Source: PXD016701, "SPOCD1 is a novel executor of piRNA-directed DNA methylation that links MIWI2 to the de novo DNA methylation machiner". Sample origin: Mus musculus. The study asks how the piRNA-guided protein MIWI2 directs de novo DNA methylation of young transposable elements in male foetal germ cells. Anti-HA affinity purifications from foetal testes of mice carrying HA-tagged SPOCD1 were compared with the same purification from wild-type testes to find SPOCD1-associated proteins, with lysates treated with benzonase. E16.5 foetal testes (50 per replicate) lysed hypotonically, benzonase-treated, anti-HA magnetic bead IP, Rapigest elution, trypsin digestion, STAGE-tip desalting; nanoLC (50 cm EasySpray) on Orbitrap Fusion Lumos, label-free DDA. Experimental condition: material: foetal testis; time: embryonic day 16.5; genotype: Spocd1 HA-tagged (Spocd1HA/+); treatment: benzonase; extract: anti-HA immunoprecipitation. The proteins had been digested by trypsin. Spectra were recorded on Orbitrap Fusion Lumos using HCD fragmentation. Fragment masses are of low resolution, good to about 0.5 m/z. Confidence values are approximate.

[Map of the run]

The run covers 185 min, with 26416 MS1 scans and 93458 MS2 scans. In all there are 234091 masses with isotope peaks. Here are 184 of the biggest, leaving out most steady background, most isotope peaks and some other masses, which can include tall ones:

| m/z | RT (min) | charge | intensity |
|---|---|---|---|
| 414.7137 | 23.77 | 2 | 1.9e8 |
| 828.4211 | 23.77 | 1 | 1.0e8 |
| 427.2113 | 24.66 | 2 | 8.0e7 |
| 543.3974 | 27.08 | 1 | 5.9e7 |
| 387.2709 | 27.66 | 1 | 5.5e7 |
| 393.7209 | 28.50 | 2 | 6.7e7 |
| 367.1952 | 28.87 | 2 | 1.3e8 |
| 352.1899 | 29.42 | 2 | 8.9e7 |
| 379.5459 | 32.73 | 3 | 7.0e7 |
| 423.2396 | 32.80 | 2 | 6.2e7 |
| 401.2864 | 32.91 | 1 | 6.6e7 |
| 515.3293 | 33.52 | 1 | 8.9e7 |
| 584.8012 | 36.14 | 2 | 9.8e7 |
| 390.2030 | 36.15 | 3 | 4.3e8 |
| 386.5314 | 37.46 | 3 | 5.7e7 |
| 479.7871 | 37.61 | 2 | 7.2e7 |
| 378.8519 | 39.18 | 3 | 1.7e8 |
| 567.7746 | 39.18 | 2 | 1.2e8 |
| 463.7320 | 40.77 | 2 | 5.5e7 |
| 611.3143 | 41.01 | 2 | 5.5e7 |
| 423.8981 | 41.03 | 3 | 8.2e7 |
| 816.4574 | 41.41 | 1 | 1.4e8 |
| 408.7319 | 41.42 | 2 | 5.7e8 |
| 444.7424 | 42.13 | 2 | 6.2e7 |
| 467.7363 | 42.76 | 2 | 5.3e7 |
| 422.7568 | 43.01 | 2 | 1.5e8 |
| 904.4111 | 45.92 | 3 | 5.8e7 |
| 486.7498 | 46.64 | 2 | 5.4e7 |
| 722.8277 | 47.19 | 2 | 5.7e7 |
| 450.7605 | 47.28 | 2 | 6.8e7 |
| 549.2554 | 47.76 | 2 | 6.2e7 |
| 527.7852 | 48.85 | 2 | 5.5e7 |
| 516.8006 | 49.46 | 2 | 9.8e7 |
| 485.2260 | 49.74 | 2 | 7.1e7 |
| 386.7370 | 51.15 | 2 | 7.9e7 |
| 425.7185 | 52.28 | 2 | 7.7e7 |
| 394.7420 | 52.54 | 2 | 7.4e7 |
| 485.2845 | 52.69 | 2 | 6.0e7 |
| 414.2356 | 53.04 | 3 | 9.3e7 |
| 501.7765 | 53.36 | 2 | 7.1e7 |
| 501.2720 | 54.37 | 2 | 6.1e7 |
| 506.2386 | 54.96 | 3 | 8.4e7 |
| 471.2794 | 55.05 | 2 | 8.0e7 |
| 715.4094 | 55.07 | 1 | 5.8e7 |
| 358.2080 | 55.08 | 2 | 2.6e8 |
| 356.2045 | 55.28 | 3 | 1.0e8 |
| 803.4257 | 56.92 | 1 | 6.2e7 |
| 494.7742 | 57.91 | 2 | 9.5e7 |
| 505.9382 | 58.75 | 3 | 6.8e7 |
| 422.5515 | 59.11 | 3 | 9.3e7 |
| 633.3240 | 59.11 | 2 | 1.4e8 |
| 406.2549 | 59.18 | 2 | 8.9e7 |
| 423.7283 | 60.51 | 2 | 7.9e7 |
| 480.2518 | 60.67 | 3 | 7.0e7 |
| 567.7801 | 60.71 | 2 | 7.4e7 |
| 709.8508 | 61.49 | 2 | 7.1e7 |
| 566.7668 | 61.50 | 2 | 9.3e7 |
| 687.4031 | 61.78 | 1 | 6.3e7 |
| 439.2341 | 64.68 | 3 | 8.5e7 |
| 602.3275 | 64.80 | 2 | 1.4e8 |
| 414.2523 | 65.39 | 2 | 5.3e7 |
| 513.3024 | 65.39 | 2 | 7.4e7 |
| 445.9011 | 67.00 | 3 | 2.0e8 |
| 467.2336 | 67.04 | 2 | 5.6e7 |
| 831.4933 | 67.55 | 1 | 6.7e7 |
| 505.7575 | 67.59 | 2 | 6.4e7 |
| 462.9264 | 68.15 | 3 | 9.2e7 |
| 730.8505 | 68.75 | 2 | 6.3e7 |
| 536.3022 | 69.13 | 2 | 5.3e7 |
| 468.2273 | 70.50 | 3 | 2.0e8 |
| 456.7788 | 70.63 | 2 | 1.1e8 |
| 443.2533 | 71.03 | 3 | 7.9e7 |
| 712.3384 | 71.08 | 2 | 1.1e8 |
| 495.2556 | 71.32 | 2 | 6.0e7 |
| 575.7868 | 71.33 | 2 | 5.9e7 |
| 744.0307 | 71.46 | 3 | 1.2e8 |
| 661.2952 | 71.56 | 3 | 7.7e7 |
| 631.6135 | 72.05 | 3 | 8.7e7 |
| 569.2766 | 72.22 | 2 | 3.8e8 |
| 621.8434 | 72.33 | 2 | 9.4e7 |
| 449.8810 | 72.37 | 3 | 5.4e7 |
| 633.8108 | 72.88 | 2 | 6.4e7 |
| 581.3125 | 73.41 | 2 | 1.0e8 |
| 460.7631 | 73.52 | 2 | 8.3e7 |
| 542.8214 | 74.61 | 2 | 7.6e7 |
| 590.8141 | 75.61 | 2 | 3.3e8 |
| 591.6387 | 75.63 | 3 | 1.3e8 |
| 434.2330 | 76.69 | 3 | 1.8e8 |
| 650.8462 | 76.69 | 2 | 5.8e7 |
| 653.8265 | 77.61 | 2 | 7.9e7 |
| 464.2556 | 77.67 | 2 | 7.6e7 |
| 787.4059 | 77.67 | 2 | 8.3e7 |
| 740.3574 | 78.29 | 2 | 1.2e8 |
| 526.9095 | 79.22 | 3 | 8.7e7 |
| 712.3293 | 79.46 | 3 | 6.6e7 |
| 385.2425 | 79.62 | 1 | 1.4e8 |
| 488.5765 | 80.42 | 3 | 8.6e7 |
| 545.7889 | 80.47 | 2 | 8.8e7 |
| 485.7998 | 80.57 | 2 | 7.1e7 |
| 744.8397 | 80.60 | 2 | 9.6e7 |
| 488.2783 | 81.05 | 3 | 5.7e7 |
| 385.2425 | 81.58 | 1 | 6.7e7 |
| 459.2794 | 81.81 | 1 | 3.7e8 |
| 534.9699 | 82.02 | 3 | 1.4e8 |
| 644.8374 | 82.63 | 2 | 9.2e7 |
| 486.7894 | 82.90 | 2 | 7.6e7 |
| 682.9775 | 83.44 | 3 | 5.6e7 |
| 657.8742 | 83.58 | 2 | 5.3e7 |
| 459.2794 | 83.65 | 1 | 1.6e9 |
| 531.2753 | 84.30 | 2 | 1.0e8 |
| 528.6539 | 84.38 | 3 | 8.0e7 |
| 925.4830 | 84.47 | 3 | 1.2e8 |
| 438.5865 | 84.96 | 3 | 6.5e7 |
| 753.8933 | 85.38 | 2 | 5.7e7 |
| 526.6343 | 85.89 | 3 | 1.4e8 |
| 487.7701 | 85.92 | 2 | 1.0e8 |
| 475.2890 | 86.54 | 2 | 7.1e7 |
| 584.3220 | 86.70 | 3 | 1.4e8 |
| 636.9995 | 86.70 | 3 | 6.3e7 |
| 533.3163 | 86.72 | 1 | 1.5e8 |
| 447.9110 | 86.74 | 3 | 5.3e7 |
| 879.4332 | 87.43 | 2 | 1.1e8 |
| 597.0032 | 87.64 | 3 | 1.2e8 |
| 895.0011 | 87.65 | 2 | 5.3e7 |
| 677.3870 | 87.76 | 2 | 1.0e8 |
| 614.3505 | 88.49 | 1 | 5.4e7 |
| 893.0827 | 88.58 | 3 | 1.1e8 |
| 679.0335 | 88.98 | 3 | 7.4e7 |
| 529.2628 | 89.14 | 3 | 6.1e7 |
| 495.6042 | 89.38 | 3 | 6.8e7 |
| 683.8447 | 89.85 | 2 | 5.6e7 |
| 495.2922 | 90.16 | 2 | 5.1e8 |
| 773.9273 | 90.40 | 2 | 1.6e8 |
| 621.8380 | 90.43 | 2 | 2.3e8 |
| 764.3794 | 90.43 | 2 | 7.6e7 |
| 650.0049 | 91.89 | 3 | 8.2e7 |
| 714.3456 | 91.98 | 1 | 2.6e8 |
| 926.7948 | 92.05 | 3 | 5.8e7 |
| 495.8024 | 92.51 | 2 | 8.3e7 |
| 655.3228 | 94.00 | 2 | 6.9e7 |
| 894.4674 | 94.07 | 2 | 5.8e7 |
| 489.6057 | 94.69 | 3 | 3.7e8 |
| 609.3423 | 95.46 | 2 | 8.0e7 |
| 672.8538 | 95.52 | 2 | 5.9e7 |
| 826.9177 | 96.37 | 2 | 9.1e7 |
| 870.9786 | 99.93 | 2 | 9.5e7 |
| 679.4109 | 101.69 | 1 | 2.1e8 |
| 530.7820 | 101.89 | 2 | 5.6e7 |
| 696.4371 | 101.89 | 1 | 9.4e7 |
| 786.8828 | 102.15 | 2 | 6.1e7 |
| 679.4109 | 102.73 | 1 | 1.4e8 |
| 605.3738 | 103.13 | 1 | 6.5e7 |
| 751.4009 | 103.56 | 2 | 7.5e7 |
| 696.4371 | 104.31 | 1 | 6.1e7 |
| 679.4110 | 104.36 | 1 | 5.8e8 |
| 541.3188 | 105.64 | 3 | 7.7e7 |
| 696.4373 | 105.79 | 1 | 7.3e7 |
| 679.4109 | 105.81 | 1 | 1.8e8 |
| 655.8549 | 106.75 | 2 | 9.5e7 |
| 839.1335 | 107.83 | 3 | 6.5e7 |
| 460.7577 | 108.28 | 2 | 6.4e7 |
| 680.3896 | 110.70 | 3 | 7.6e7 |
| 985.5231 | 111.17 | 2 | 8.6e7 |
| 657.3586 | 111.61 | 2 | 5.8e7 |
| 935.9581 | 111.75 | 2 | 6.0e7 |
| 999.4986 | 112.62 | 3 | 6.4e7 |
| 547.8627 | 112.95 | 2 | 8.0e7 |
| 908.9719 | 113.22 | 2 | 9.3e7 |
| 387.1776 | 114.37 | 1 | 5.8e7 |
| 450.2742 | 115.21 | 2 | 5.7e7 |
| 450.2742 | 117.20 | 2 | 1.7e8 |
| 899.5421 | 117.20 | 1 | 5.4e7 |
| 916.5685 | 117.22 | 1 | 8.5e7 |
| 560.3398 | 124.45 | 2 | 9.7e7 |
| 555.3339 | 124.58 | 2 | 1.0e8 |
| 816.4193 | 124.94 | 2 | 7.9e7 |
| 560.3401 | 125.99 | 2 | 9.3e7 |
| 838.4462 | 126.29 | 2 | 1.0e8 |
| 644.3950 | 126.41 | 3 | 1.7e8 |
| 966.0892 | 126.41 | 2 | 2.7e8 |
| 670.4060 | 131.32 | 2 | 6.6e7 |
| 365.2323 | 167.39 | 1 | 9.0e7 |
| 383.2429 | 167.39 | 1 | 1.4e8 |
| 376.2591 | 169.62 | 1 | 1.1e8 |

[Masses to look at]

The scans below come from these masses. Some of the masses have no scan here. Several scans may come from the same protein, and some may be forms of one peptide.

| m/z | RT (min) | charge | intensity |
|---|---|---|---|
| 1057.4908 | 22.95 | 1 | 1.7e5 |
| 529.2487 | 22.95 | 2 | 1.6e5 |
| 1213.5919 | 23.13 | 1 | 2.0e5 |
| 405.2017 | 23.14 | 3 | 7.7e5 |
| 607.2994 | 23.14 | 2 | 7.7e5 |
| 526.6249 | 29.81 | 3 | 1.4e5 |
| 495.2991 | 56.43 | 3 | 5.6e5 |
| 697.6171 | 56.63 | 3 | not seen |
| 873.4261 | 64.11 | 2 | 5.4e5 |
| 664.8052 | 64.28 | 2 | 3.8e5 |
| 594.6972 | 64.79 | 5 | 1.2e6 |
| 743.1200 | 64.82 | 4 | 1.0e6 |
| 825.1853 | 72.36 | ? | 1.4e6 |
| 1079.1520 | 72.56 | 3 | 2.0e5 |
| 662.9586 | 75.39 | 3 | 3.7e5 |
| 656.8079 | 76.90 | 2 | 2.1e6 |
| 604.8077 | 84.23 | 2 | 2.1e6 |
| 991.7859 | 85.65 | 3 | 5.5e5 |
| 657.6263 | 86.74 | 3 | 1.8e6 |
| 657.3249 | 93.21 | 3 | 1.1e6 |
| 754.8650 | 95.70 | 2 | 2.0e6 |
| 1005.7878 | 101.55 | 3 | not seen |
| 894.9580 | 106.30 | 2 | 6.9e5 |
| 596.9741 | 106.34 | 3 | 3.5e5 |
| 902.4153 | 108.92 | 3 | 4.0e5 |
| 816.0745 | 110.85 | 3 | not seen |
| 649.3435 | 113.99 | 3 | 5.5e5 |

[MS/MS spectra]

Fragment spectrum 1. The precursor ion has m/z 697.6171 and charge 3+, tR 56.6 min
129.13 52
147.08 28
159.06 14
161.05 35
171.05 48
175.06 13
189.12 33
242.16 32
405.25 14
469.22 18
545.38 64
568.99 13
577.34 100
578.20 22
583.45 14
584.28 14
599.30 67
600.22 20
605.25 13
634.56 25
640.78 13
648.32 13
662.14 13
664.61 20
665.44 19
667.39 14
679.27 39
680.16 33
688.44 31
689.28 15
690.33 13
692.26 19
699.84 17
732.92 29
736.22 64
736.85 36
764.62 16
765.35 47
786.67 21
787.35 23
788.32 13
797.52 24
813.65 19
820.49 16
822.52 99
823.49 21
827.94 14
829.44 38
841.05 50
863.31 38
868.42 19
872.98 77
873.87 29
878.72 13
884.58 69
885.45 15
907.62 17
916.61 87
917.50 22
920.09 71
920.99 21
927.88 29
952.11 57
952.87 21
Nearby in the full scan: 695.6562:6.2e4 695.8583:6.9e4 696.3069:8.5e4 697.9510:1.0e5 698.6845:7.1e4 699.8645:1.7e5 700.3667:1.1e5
Annotated peaks:
m/z 175.06: y1
m/z 469.22: y3
m/z 584.28: y4
m/z 577.34: y10++
m/z 829.44: y14++
m/z 872.98: y15++
m/z 916.61: y16++
m/z 952.11: y17++
m/z 189.12: b2
m/z 171.05: b2-H2O
m/z 242.16: b3-H2O
m/z 161.05: a2
Candidates:
- TSASSEMEDGPSGRDDFM[Oxidation]R, 99%

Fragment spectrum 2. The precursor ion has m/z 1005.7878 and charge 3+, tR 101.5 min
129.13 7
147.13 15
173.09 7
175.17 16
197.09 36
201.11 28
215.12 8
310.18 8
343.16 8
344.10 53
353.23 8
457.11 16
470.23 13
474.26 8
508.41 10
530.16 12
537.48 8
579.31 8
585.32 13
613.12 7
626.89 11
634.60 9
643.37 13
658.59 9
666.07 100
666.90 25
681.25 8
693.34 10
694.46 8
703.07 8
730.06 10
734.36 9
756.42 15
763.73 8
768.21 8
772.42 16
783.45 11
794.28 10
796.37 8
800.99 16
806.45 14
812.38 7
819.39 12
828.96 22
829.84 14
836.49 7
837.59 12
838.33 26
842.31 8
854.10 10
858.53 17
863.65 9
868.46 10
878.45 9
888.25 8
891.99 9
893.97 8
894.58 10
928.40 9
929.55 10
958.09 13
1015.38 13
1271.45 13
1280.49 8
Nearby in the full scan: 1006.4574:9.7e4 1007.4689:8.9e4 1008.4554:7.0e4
Annotated peaks:
m/z 175.17: y1
m/z 530.16: y4
m/z 643.37: y5
m/z 756.42: y6
m/z 1015.38: y8
m/z 508.41: y8++
m/z 772.42: y13++
m/z 800.99: y14++
m/z 858.53: y15++
m/z 893.97: y16++
m/z 929.55: y17++
m/z 958.09: y18++
m/z 730.06: y21+++
m/z 1280.49: y24++
m/z 215.12: b2
m/z 344.10: b3
m/z 457.11: b4
m/z 585.32: b5
m/z 197.09: b2-H2O
m/z 796.37: b16-H2O++
m/z 868.46: b18-H2O++
Candidates:
- [Acetyl]-TAELQQDDSAGAADGHGSSC[Carbamidomethyl]QMLLNQLR, 99%

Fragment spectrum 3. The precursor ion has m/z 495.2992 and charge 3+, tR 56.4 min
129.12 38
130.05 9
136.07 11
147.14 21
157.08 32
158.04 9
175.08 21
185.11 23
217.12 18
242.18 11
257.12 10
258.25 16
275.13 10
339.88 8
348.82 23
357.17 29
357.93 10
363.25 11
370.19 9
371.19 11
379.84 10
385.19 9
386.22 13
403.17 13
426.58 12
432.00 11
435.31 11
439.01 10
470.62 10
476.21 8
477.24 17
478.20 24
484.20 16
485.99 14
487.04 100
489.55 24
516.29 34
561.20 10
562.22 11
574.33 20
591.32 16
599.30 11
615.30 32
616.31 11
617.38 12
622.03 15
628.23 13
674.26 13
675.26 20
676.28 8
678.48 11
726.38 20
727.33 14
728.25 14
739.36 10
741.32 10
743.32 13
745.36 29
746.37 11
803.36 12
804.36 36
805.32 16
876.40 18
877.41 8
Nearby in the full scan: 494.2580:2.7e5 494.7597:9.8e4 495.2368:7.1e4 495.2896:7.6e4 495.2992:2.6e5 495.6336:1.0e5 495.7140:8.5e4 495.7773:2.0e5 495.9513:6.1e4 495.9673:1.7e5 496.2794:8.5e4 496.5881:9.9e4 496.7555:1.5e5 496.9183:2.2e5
Annotated peaks:
m/z 147.14: y1
m/z 275.13: y2
m/z 403.17: y3
m/z 516.29: y4
m/z 615.30: y5
m/z 743.32: y6
m/z 622.03: y10++
m/z 678.48: y11++
m/z 242.18: b2
m/z 370.19: b3
m/z 628.23: b5
m/z 741.32: b6
m/z 371.19: b6++
m/z 435.31: b7++
m/z 129.12: y1-H2O
m/z 257.12: y2-H2O
m/z 385.19: y3-H2O
m/z 386.22: y3-NH3
m/z 489.55: parent-H2O+++
m/z 616.31: y5 isotope
Candidates:
- KLKEEIQVLQQK, 99%

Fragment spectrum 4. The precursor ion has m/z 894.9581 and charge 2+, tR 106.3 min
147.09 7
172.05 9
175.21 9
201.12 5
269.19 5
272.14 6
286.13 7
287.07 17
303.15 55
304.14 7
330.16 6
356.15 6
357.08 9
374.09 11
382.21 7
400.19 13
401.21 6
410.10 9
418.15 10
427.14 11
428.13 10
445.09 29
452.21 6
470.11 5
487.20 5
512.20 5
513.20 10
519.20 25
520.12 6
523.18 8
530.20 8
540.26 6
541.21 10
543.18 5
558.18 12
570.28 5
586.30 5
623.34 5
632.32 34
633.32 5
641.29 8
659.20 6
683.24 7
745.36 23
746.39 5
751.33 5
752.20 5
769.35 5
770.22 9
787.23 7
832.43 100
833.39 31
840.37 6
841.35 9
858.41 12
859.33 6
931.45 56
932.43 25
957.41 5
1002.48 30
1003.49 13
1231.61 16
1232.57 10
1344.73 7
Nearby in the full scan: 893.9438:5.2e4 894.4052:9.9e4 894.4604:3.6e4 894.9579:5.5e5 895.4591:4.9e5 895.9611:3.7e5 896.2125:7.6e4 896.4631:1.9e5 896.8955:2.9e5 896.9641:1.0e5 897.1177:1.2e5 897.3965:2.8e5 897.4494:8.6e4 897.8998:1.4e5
Annotated peaks:
m/z 175.21: y1
m/z 303.15: y2
m/z 418.15: y3
m/z 519.20: y4
m/z 632.32: y5
m/z 745.36: y6
m/z 832.43: y7
m/z 931.45: y8
m/z 1002.48: y9
m/z 1231.61: y11
m/z 1344.73: y12
m/z 330.16: b4
m/z 445.09: b5
m/z 558.18: b6
m/z 659.20: b7
m/z 787.23: b8
m/z 858.41: b9
m/z 957.41: b10
m/z 286.13: y2-NH3
m/z 400.19: y3-H2O
m/z 427.14: b5-H2O
m/z 540.26: b6-H2O
m/z 541.21: b6-NH3
m/z 641.29: b7-H2O
m/z 769.35: b8-H2O
m/z 770.22: b8-NH3
m/z 840.37: b9-H2O
m/z 841.35: b9-NH3
m/z 530.20: a6
m/z 520.12: y4 isotope
m/z 633.32: y5 isotope
m/z 746.39: y6 isotope
m/z 833.39: y7 isotope
m/z 859.33: b9 isotope
m/z 932.43: y8 isotope
m/z 1003.49: y9 isotope
m/z 1232.57: y11 isotope
Candidates:
- ASNGDITQAVSLLTDQR, 99%

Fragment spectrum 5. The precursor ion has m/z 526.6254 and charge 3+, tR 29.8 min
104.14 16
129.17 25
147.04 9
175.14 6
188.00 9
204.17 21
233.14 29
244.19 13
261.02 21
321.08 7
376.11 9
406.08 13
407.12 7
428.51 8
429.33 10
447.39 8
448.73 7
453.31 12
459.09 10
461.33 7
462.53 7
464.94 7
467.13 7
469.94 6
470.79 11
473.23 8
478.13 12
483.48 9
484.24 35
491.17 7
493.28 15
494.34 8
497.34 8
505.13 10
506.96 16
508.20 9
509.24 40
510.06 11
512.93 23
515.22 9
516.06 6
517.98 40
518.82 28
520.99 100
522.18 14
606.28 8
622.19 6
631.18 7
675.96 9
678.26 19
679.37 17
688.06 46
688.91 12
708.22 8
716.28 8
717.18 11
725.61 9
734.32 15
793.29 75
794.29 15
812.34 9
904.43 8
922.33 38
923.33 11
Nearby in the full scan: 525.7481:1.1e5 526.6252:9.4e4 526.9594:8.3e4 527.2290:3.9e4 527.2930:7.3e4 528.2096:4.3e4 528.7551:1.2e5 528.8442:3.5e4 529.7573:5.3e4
Annotated peaks: none made
Candidates: no confident match

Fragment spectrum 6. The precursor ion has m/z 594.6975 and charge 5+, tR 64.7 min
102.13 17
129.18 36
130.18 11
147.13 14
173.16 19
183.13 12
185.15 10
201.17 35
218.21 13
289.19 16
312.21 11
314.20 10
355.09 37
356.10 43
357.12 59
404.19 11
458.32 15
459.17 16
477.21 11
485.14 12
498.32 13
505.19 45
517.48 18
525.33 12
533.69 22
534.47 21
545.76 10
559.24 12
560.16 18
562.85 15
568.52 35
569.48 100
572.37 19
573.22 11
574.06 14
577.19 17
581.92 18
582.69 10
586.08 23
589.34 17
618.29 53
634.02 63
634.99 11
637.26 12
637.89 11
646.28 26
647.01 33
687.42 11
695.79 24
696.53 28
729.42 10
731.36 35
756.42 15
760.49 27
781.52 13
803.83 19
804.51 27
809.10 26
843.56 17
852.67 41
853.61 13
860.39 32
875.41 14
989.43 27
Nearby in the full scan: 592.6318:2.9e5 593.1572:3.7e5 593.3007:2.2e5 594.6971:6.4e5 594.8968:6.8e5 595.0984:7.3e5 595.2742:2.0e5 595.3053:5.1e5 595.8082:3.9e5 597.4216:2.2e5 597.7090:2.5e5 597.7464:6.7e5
Annotated peaks:
m/z 147.13: y1
m/z 218.21: y2
m/z 559.24: y5
m/z 687.42: y6
m/z 875.41: y8
m/z 517.48: y10++
m/z 581.92: y11++
m/z 760.49: y14++
m/z 803.83: y15++
m/z 852.67: y16++
m/z 357.12: b3
m/z 498.32: b9++
m/z 569.48: b11++
m/z 634.02: b12++
m/z 129.18: y1-H2O
m/z 314.20: y3-NH3
m/z 756.42: y7-H2O
m/z 781.52: b15-H2O++
Candidates:
- VKEPSHDTTAAEPSEVEESATSKDLLAK, 99%

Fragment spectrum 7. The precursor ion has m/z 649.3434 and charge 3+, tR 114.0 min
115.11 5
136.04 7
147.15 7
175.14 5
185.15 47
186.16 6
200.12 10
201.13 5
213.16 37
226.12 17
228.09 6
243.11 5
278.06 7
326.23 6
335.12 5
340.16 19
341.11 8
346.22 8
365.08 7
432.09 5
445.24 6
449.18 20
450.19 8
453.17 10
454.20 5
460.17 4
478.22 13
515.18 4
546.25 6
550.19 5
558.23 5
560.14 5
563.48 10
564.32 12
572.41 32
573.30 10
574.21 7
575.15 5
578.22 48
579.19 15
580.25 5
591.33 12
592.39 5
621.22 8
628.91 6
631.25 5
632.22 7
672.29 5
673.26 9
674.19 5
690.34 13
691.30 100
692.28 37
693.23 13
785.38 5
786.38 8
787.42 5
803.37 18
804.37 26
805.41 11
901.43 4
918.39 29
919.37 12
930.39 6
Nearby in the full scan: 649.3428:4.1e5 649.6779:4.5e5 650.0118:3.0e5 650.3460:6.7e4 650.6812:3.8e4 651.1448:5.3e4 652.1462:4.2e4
Annotated peaks:
m/z 175.14: y1
m/z 335.12: y2
m/z 449.18: y3
m/z 578.22: y4
m/z 691.30: y5
m/z 804.37: y6
m/z 918.39: y7
m/z 572.41: y9++
m/z 213.16: b2
m/z 326.23: b3
m/z 690.34: b6
m/z 803.37: b7
m/z 560.14: y4-H2O
m/z 901.43: y7-NH3
m/z 558.23: b5-H2O
m/z 672.29: b6-H2O
m/z 785.38: b7-H2O
m/z 185.15: a2
m/z 673.26: y5-H2O or b6-NH3
m/z 136.04: imm. Y
m/z 450.19: y3 isotope
m/z 579.19: y4 isotope
m/z 692.28: y5 isotope
m/z 805.41: y6 isotope
m/z 919.37: y7 isotope
Candidates:
- LVLSYNLPQNILENC[Carbamidomethyl]R, 99%

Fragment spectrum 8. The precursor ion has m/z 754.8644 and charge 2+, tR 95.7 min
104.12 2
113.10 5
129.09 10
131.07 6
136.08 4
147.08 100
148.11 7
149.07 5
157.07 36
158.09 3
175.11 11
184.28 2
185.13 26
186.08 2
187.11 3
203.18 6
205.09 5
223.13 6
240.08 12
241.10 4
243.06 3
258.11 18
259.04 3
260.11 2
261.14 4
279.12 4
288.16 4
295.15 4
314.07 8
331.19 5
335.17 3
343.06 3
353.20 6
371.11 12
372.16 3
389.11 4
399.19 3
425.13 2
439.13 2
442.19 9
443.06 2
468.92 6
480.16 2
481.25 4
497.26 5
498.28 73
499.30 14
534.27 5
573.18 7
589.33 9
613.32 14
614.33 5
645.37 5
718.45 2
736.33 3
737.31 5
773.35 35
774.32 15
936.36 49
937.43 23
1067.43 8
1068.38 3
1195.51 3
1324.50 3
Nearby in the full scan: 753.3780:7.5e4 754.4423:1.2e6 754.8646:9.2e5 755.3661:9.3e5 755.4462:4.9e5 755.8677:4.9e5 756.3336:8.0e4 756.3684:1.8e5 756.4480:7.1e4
Annotated peaks:
m/z 175.11: y1
m/z 288.16: y2
m/z 498.28: y4
m/z 613.32: y5
m/z 773.35: y6
m/z 936.36: y7
m/z 1067.43: y8
m/z 534.27: y8++
m/z 1195.51: y9
m/z 1324.50: y10
m/z 185.13: b2
m/z 314.07: b3
m/z 442.19: b4
m/z 573.18: b5
m/z 736.33: b6
m/z 481.25: y4-NH3
m/z 589.33: y9-H2O++
m/z 425.13: b4-NH3
m/z 157.07: a2 or y1-H2O
m/z 104.12: imm. M
m/z 136.08: imm. Y
m/z 443.06: b4 isotope
m/z 499.30: y4 isotope
m/z 614.33: y5 isotope
m/z 774.32: y6 isotope
m/z 937.43: y7 isotope
m/z 1068.38: y8 isotope
Candidates:
- AIEQMYC[Carbamidomethyl]DPLLR, 99%

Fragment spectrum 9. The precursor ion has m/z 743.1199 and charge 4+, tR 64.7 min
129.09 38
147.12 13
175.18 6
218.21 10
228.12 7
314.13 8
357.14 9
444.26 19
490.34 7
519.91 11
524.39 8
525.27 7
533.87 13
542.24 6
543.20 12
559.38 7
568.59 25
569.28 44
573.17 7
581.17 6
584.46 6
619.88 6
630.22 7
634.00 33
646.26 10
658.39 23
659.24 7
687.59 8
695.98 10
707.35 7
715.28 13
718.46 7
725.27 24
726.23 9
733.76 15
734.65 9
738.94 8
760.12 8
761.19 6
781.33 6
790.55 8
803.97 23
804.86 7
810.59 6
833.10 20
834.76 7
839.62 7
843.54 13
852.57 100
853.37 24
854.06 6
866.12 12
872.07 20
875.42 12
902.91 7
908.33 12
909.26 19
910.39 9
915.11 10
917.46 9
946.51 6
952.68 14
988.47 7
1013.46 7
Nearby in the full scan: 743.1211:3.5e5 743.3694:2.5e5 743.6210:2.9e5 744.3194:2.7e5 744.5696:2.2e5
The same neutral mass as scan 6, at another charge and at about the same time. Recurring here: that scan's b12++, y1, y2, y5, y6, y8, y15++ and y16++.
Annotated peaks:
m/z 147.12: y1
m/z 218.21: y2
m/z 444.26: y4
m/z 559.38: y5
m/z 687.59: y6
m/z 875.42: y8
m/z 946.51: y9
m/z 695.98: y13++
m/z 803.97: y15++
m/z 852.57: y16++
m/z 917.46: y17++
m/z 952.68: y18++
m/z 872.07: y25+++
m/z 915.11: y26+++
m/z 228.12: b2
m/z 357.14: b3
m/z 533.87: b10++
m/z 569.28: b11++
m/z 634.00: b12++
m/z 790.55: b15++
m/z 129.09: y1-H2O
m/z 314.13: y3-NH3
m/z 542.24: y5-NH3
m/z 843.54: y16-H2O++
m/z 781.33: b15-H2O++
m/z 646.26: y12++ or b18+++
Candidates:
- VKEPSHDTTAAEPSEVEESATSKDLLAK, 99%

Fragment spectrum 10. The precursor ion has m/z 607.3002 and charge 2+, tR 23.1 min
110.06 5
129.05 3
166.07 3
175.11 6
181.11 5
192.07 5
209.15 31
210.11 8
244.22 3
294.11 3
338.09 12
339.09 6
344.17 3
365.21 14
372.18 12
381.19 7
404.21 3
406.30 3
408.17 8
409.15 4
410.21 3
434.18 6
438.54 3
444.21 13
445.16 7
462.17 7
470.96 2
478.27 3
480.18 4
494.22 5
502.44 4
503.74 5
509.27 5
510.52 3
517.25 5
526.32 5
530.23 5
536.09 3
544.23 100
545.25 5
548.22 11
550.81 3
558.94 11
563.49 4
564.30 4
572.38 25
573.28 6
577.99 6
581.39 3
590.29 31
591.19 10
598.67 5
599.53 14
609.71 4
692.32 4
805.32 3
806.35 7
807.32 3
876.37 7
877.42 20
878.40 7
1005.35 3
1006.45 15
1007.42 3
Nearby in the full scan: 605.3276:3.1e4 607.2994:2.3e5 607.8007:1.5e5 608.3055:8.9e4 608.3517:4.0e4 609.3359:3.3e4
Annotated peaks:
m/z 175.11: y1
m/z 404.21: y3
m/z 805.32: y7
m/z 876.37: y8
m/z 1005.35: y9
m/z 209.15: b2
m/z 338.09: b3
m/z 181.11: a2
m/z 381.19: a4
m/z 110.06: imm. H
Candidates:
- AHEANSAETKR, 90%

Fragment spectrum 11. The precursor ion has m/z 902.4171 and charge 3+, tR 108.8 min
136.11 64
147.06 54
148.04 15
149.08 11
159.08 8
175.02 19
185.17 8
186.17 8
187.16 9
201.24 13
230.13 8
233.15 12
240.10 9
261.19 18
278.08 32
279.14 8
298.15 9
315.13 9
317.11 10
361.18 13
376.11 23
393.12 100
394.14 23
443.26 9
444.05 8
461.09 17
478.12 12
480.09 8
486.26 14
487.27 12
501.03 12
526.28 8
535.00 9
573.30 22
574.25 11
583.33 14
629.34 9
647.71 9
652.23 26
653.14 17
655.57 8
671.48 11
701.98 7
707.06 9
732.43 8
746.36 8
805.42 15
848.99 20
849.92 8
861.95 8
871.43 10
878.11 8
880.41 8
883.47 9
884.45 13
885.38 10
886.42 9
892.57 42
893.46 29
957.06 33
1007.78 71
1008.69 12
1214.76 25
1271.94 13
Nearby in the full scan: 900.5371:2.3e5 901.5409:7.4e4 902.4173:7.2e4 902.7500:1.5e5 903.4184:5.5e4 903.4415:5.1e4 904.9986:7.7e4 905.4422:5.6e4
Annotated peaks:
m/z 175.02: y1
m/z 652.23: y6
m/z 583.33: y10++
m/z 647.71: y11++
m/z 805.42: y13++
m/z 848.99: y14++
m/z 892.57: y15++
m/z 957.06: y16++
m/z 1007.78: y17++
m/z 1214.76: y21++
m/z 1271.94: y22++
m/z 278.08: b2
m/z 393.12: b3
m/z 376.11: b3-NH3
m/z 136.11: imm. Y
m/z 159.08: imm. W
m/z 394.14: b3 isotope
Candidates:
- YNDISVTESSWEELERDSYGGLR, 99%

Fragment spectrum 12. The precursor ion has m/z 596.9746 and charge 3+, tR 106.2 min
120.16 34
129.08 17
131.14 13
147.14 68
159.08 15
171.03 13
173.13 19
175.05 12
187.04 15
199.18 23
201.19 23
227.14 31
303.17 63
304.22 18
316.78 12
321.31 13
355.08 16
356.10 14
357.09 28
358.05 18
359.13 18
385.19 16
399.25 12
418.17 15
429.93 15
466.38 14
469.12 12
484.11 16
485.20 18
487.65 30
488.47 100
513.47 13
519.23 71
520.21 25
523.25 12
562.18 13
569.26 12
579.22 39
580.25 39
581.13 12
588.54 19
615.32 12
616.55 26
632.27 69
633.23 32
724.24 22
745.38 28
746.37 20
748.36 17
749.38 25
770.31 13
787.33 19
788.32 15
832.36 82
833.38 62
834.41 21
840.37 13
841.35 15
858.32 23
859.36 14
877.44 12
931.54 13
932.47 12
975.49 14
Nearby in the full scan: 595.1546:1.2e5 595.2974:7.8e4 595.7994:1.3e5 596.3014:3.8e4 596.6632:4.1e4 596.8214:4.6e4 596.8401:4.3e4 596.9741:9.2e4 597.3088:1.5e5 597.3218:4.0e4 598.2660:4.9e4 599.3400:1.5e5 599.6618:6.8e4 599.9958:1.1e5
The same neutral mass as scan 4, in a different charge state and at about the same time. The peaks in common include scan 4's y1, y2, y3, y4, y5, y6, y7 and y8.
Annotated peaks:
m/z 175.05: y1
m/z 303.17: y2
m/z 418.17: y3
m/z 519.23: y4
m/z 632.27: y5
m/z 316.78: y5++
m/z 745.38: y6
m/z 832.36: y7
m/z 931.54: y8
m/z 466.38: y8++
m/z 616.55: y11++
m/z 159.08: b2
m/z 787.33: b8
m/z 858.32: b9
m/z 429.93: b9++
m/z 579.22: b12++
m/z 385.19: b8-H2O++
m/z 840.37: b9-H2O
m/z 520.21: y4 isotope
m/z 633.23: y5 isotope
Candidates:
- ASNGDITQAVSLLTDQR, 99%

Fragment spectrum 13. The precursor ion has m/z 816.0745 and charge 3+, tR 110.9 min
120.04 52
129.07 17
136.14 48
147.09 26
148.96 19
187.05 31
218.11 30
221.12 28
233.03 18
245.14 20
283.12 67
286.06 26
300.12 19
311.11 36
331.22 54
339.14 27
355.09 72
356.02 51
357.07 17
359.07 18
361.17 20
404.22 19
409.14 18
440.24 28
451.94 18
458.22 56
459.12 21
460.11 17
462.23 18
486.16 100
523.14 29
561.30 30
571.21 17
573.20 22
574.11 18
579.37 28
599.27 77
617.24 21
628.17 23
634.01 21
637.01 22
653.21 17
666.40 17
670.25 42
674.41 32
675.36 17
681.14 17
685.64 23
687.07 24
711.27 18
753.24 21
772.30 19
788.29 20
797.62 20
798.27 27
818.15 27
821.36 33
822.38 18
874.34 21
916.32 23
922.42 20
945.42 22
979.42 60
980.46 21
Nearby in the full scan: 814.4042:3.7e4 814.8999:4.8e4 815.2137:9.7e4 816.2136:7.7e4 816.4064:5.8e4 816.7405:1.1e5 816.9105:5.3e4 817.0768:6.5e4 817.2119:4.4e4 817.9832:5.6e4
Annotated peaks:
m/z 331.22: y3
m/z 561.30: y5
m/z 674.41: y6
m/z 821.36: y7
m/z 922.42: y8
m/z 979.42: y9
m/z 573.20: b5
m/z 670.25: b6
m/z 409.14: b7++
m/z 916.32: b8
m/z 579.37: b10++
m/z 653.21: b11++ or b6-NH3
m/z 120.04: imm. F
m/z 136.14: imm. Y
m/z 675.36: y6 isotope
m/z 822.38: y7 isotope
m/z 980.46: y9 isotope
Candidates:
- NKSENPM[Oxidation]VQLFYGTFLTEGVR, 99%

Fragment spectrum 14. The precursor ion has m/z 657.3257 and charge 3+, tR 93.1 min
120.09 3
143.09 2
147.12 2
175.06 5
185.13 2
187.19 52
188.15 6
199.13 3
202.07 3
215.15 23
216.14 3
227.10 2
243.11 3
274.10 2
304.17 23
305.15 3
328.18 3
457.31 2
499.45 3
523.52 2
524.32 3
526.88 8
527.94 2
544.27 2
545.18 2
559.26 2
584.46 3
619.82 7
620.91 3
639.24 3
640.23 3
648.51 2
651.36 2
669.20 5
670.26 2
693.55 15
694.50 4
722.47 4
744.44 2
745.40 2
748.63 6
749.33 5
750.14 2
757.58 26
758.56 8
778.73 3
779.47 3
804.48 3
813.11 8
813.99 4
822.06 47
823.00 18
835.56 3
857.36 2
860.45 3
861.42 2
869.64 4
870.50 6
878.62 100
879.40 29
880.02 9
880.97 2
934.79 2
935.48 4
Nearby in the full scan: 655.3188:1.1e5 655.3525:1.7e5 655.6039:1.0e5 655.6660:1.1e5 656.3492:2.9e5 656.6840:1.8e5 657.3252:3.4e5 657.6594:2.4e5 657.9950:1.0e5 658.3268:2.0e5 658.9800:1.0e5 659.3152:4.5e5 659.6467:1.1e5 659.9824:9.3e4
Annotated peaks:
m/z 175.06: y1
m/z 304.17: y2
m/z 669.20: y5
m/z 526.88: y8++
m/z 584.46: y9++
m/z 619.82: y10++
m/z 693.55: y11++
m/z 757.58: y12++
m/z 822.06: y13++
m/z 878.62: y14++
m/z 215.15: b2
m/z 328.18: b3
m/z 457.31: b4
m/z 187.19: a2
m/z 120.09: imm. F
m/z 670.26: y5 isotope
Candidates:
- TLLEQFADRNLSYDER, 99%

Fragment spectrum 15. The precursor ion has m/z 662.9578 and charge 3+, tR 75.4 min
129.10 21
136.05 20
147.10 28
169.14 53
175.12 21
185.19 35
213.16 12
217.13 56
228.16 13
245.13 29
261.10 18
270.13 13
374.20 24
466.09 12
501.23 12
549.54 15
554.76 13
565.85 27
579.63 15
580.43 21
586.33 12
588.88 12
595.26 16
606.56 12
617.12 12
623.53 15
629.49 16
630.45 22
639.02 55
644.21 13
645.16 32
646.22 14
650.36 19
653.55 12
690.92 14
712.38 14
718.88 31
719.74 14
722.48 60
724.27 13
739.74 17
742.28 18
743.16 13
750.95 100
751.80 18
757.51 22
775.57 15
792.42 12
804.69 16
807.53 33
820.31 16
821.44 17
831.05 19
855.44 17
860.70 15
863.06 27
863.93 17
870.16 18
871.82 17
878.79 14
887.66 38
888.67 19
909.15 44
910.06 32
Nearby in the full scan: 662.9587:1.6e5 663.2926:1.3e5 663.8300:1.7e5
Annotated peaks:
m/z 175.12: y1
m/z 466.09: y3
m/z 595.26: y4
m/z 724.27: y5
m/z 855.44: y6
m/z 722.48: y11++
m/z 750.95: y12++
m/z 807.53: y13++
m/z 871.82: y14++
m/z 245.13: b2
m/z 374.20: b3
m/z 217.13: a2
m/z 136.05: imm. Y
Candidates:
- LMEIGPDDM[Oxidation]NMEEYKR, 80%
- LMEIGPDDMNM[Oxidation]EEYKR, 20%
Positional isomers that this scan does not fully resolve.

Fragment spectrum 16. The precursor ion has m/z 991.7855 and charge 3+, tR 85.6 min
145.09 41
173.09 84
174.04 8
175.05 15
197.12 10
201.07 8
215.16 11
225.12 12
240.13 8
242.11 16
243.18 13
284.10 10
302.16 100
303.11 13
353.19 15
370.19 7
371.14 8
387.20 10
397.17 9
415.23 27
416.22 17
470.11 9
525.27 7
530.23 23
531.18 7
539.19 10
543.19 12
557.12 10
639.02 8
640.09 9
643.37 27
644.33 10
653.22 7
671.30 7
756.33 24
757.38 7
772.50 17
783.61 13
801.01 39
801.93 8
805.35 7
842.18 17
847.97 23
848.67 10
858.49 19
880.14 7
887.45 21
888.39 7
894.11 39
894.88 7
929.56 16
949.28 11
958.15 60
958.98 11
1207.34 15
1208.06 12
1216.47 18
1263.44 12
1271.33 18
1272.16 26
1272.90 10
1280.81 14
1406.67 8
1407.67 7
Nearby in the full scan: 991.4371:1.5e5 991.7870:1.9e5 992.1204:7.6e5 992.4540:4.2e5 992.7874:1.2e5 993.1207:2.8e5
Relative to scan 2, the neutral mass is about 42.01 Da lighter. The peaks in common include that scan's y5, y6, y13++, y14++, y15++, y16++, y17++ and y18++. Shifted by that mass: that scan's b2 to 173.09, b3 to 302.16, b4 to 415.23, b5 to 543.19.
Annotated peaks:
m/z 175.05: y1
m/z 416.22: y3
m/z 530.23: y4
m/z 643.37: y5
m/z 756.33: y6
m/z 887.45: y7
m/z 1406.67: y12
m/z 772.50: y13++
m/z 801.01: y14++
m/z 858.49: y15++
m/z 894.11: y16++
m/z 929.56: y17++
m/z 958.15: y18++
m/z 639.02: y18+++
m/z 1216.47: y23++
m/z 173.09: b2
m/z 302.16: b3
m/z 415.23: b4
m/z 543.19: b5
m/z 671.30: b6
m/z 284.10: b3-H2O
m/z 397.17: b4-H2O
m/z 525.27: b5-H2O
m/z 653.22: b6-H2O
m/z 145.09: a2
m/z 387.20: a4
m/z 531.18: y4 isotope
m/z 644.33: y5 isotope
m/z 757.38: y6 isotope
m/z 888.39: y7 isotope
m/z 1407.67: y12 isotope
Candidates:
- TAELQQDDSAGAADGHGSSC[Carbamidomethyl]QMLLNQLR, 99%

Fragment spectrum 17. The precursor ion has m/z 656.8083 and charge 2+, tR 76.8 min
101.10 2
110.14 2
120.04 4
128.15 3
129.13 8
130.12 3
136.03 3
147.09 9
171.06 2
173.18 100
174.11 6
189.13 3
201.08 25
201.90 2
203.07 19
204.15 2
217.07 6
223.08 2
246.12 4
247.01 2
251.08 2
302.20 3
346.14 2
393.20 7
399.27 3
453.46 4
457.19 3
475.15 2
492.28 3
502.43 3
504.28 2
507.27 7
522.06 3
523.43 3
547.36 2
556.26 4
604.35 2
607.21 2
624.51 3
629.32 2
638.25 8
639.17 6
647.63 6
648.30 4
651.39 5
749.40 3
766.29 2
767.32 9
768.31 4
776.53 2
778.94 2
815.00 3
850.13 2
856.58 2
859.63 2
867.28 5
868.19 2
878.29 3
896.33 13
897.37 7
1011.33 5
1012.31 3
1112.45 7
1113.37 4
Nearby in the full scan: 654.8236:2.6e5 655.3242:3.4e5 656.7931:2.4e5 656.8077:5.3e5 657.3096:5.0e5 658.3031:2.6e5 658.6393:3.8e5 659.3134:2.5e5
Annotated peaks:
m/z 147.09: y1
m/z 246.12: y2
m/z 393.20: y3
m/z 507.27: y4
m/z 638.25: y5
m/z 767.32: y6
m/z 896.33: y7
m/z 1011.33: y8
m/z 1112.45: y9
m/z 201.08: b2
m/z 302.20: b3
m/z 129.13: y1-H2O
m/z 749.40: y6-H2O
m/z 878.29: y7-H2O
m/z 399.27: b4-H2O
m/z 173.18: a2
m/z 120.04: imm. F
m/z 768.31: y6 isotope
m/z 897.37: y7 isotope
m/z 1012.31: y8 isotope
m/z 1113.37: y9 isotope
Candidates:
- TVTDEEMNFVK, 99%

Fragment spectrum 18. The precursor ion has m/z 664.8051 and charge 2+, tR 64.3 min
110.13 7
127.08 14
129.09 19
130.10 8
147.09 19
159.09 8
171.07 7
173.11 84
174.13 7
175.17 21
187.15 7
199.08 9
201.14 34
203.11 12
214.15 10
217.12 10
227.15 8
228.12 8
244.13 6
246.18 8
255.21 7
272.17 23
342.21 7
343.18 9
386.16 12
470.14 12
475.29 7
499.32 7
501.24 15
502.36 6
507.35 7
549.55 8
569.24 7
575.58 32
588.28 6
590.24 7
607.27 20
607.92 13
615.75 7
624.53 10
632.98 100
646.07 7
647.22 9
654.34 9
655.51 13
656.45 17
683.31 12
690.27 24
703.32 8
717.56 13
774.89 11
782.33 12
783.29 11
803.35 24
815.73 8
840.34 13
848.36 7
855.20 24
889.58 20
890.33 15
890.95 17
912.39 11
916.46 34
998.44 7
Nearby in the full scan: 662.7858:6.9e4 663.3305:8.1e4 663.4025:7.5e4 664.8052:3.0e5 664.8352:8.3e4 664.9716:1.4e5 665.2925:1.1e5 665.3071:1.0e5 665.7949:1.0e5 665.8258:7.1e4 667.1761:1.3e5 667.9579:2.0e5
Against scan 17, this peptide measures about 15.99 Da heavier. Recurring here: scan 17's b2, y1, y2 and y4. Shifted by that mass: that scan's y5 to 654.34, y7 to 912.39.
Annotated peaks:
m/z 147.09: y1
m/z 246.18: y2
m/z 507.35: y4
m/z 654.34: y5
m/z 912.39: y7
m/z 201.14: b2
m/z 129.09: y1-H2O
m/z 228.12: y2-H2O
m/z 173.11: a2
Candidates:
- TVTDEEM[Oxidation]NFVK, 99%

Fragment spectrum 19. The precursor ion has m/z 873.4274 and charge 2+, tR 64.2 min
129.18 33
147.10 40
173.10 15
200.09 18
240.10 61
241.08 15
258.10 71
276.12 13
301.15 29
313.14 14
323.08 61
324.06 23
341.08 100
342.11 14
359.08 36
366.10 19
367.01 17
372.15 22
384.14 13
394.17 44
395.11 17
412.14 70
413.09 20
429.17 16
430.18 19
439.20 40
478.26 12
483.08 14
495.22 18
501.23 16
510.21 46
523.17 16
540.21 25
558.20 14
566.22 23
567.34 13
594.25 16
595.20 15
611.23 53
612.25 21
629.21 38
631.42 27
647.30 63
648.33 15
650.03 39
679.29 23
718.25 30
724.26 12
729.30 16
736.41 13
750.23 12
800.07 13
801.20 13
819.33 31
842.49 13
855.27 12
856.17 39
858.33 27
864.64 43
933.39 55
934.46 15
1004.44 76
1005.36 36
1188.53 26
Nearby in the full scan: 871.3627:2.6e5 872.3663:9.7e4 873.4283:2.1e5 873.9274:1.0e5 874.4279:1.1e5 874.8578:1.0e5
Annotated peaks:
m/z 147.10: y1
m/z 276.12: y2
m/z 439.20: y3
m/z 510.21: y4
m/z 647.30: y5
m/z 718.25: y6
m/z 819.33: y7
m/z 933.39: y8
m/z 1004.44: y9
m/z 1188.53: y11
m/z 258.10: b2
m/z 359.08: b3
m/z 430.18: b4
m/z 558.20: b5
m/z 629.21: b6
m/z 240.10: b2-H2O
m/z 341.08: b3-H2O
m/z 412.14: b4-H2O
m/z 540.21: b5-H2O
m/z 611.23: b6-H2O
m/z 724.26: b7-H2O
m/z 864.64: parent-H2O++
m/z 648.33: y5 isotope
m/z 934.46: y8 isotope
m/z 1005.36: y9 isotope
Candidates:
- EQTAQAIANTAHAYEK, 99%

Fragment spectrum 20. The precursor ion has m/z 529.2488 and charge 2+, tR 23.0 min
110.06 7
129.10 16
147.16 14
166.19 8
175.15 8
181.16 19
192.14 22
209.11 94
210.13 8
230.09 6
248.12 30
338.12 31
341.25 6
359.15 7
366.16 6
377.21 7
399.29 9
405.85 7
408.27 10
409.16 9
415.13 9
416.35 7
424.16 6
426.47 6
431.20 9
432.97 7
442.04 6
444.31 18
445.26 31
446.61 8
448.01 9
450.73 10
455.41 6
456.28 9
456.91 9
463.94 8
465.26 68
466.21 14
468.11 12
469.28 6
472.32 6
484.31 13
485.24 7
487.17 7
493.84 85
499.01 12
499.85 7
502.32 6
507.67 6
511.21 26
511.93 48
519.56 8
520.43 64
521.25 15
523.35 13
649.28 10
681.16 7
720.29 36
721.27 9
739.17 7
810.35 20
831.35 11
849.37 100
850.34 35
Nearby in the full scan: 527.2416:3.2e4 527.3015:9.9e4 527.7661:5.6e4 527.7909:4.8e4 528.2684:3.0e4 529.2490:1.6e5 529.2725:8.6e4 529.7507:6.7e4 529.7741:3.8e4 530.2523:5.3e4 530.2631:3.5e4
Compared with scan 10, this peptide measures about 156.10 Da lighter. Shared peaks include scan 10's b2 and b3. Shifted by that mass: that scan's y3 to 248.12 (y2 here), y7 to 649.28 (y6 here), y8 to 720.29 (y7 here), y9 to 849.37 (y8 here).
Annotated peaks:
m/z 147.16: y1
m/z 248.12: y2
m/z 377.21: y3
m/z 649.28: y6
m/z 720.29: y7
m/z 849.37: y8
m/z 493.84: y9++
m/z 209.11: b2
m/z 338.12: b3
m/z 409.16: b4
m/z 523.35: b5
m/z 681.16: b7
m/z 810.35: b8
m/z 456.28: b9++
m/z 129.10: y1-H2O
m/z 230.09: y2-H2O
m/z 359.15: y3-H2O
m/z 431.20: y4-NH3
m/z 831.35: y8-H2O
m/z 181.16: a2
m/z 520.43: parent-H2O++
m/z 110.06: imm. H
m/z 721.27: y7 isotope
m/z 850.34: y8 isotope
Candidates:
- AHEANSAETK, 99%

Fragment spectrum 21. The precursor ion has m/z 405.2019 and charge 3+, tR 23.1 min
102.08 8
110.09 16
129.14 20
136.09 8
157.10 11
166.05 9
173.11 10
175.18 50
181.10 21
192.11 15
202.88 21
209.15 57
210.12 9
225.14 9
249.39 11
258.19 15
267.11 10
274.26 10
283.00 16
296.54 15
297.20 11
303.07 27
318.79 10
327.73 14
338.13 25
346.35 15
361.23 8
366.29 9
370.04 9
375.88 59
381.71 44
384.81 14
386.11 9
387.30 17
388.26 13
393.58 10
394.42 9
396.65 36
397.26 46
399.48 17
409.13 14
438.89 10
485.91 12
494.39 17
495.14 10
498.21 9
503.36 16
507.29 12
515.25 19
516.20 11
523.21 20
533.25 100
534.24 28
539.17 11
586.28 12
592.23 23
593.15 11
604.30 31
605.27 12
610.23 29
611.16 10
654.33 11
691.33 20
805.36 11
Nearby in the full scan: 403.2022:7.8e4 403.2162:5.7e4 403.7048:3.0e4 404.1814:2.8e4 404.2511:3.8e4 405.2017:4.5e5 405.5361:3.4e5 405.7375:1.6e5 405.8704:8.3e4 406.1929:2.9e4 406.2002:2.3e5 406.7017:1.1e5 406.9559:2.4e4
The same neutral mass as scan 10, at another charge and at about the same time. Shared peaks include scan 10's b2, b3, y1 and y7.
Annotated peaks:
m/z 175.18: y1
m/z 533.25: y4
m/z 604.30: y5
m/z 691.33: y6
m/z 346.35: y6++
m/z 805.36: y7
m/z 438.89: y8++
m/z 503.36: y9++
m/z 381.71: y10+++
m/z 209.15: b2
m/z 338.13: b3
m/z 409.13: b4
m/z 523.21: b5
m/z 610.23: b6
m/z 157.10: y1-H2O
m/z 515.25: y4-H2O
m/z 592.23: b6-H2O
m/z 396.65: b8-H2O++
m/z 181.10: a2
m/z 303.07: y2 or y5++
m/z 399.48: parent-H2O+++
m/z 110.09: imm. H
m/z 534.24: y4 isotope
m/z 593.15: b6-H2O isotope
m/z 605.27: y5 isotope
m/z 611.16: b6 isotope
Candidates:
- AHEANSAETKR, 99%

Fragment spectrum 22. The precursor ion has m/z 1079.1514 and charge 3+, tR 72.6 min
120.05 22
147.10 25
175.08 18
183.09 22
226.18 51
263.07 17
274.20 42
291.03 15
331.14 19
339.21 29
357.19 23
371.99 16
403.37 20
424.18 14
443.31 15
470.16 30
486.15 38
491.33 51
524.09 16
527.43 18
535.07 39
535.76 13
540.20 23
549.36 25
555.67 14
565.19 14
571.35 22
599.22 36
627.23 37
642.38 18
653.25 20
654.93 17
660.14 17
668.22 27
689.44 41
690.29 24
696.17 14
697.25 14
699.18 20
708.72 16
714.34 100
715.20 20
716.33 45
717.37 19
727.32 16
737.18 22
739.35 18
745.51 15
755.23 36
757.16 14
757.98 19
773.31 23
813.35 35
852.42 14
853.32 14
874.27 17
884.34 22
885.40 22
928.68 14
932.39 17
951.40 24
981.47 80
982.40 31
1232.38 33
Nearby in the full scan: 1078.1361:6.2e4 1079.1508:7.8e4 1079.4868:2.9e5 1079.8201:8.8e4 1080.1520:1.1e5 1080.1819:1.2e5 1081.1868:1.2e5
Annotated peaks:
m/z 175.08: y1
m/z 274.20: y2
m/z 540.20: y4
m/z 627.23: y5
m/z 714.34: y6
m/z 813.35: y7
m/z 884.34: y8
m/z 981.47: y9
m/z 491.33: y9++
m/z 874.27: y16++
m/z 932.39: y17++
m/z 1232.38: y23++
m/z 339.21: b3
m/z 470.16: b4
m/z 599.22: b5
m/z 773.31: b7
m/z 668.22: b6-H2O
m/z 755.23: b7-H2O
m/z 852.42: b8-H2O
m/z 183.09: a2
m/z 120.05: imm. F
m/z 715.20: y6 isotope
m/z 982.40: y9 isotope
Candidates:
- IPQMESSPNSSSQDFSTSQESPAVSSHEVR, 99%

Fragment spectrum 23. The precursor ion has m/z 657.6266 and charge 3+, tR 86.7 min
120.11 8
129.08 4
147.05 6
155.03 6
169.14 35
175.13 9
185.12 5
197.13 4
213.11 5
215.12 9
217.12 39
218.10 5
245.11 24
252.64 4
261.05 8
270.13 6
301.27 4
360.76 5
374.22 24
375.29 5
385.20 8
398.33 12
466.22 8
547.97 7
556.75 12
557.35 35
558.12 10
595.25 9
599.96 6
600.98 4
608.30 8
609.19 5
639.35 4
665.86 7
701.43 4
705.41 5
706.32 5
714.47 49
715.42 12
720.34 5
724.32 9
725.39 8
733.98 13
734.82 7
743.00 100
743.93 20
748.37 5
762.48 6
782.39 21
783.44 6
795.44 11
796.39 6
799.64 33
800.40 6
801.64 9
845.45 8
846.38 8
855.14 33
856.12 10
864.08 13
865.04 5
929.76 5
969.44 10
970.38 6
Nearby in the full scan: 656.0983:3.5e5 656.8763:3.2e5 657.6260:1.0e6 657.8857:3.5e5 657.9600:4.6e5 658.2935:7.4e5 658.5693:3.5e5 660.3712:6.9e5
Annotated peaks:
m/z 175.13: y1
m/z 466.22: y3
m/z 595.25: y4
m/z 724.32: y5
m/z 969.44: y7
m/z 608.30: y9++
m/z 665.86: y10++
m/z 714.47: y11++
m/z 743.00: y12++
m/z 799.64: y13++
m/z 864.08: y14++
m/z 245.11: b2
m/z 374.22: b3
m/z 706.32: y5-H2O
m/z 733.98: y12-H2O++
m/z 217.12: a2
m/z 375.29: b3 isotope
m/z 970.38: y7 isotope
Candidates:
- LMEIGPDDMNMEEYKR, 99%

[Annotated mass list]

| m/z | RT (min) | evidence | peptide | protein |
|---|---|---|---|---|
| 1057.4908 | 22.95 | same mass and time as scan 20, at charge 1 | AHEANSAETK | Usp28 |
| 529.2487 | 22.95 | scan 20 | AHEANSAETK | Usp28 |
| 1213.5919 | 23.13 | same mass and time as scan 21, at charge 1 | AHEANSAETKR | Usp28 |
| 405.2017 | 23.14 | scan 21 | AHEANSAETKR | Usp28 |
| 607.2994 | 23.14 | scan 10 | AHEANSAETKR | Usp28 |
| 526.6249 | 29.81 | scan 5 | unknown | - |
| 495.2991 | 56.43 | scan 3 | KLKEEIQVLQQK | Usp28 |
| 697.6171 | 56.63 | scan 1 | TSASSEMEDGPSGRDDFM[Oxidation]R | Ddx4 |
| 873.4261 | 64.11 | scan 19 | EQTAQAIANTAHAYEK | Usp28 |
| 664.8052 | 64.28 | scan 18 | TVTDEEM[Oxidation]NFVK | Usp28 |
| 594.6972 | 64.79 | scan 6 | VKEPSHDTTAAEPSEVEESATSKDLLAK | Usp28 |
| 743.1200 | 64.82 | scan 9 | VKEPSHDTTAAEPSEVEESATSKDLLAK | Usp28 |
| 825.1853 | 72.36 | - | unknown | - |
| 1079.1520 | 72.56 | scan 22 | IPQMESSPNSSSQDFSTSQESPAVSSHEVR | Usp28 |
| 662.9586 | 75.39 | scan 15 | LMEIGPDDM[Oxidation]NMEEYKR (site uncertain) | Usp28 |
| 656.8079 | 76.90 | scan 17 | TVTDEEMNFVK | Usp28 |
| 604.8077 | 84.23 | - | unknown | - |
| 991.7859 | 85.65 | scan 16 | TAELQQDDSAGAADGHGSSC[Carbamidomethyl]QMLLNQLR | Usp28 |
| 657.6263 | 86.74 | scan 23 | LMEIGPDDMNMEEYKR | Usp28 |
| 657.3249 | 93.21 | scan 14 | TLLEQFADRNLSYDER | Usp28 |
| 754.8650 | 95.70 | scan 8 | AIEQMYC[Carbamidomethyl]DPLLR | Usp28 |
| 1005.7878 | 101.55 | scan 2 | [Acetyl]-TAELQQDDSAGAADGHGSSC[Carbamidomethyl]QMLLNQLR | Usp28 |
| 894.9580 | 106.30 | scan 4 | ASNGDITQAVSLLTDQR | Usp28 |
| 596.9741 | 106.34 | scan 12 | ASNGDITQAVSLLTDQR | Usp28 |
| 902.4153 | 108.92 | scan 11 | YNDISVTESSWEELERDSYGGLR | Usp28 |
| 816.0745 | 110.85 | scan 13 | NKSENPM[Oxidation]VQLFYGTFLTEGVR | Usp28 |
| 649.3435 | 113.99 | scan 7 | LVLSYNLPQNILENC[Carbamidomethyl]R | Usp28 |

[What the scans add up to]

- Scans 2, 3, 4, 6, 7, 8, 9, 10, 11, 12, 13, 14, 15, 16, 17, 18, 19, 20, 21, 22 and 23: 15 peptides of Ubiquitin carboxyl-terminal hydrolase 28 (Usp28, Q5I043). These scans cover residues 2-29, 46-90, 126-136, 189-204, 283-303, 415-426, 537-547, 574-585, 621-643, 709-738, 750-765, 819-834 and 846-861 of its 1051 residues.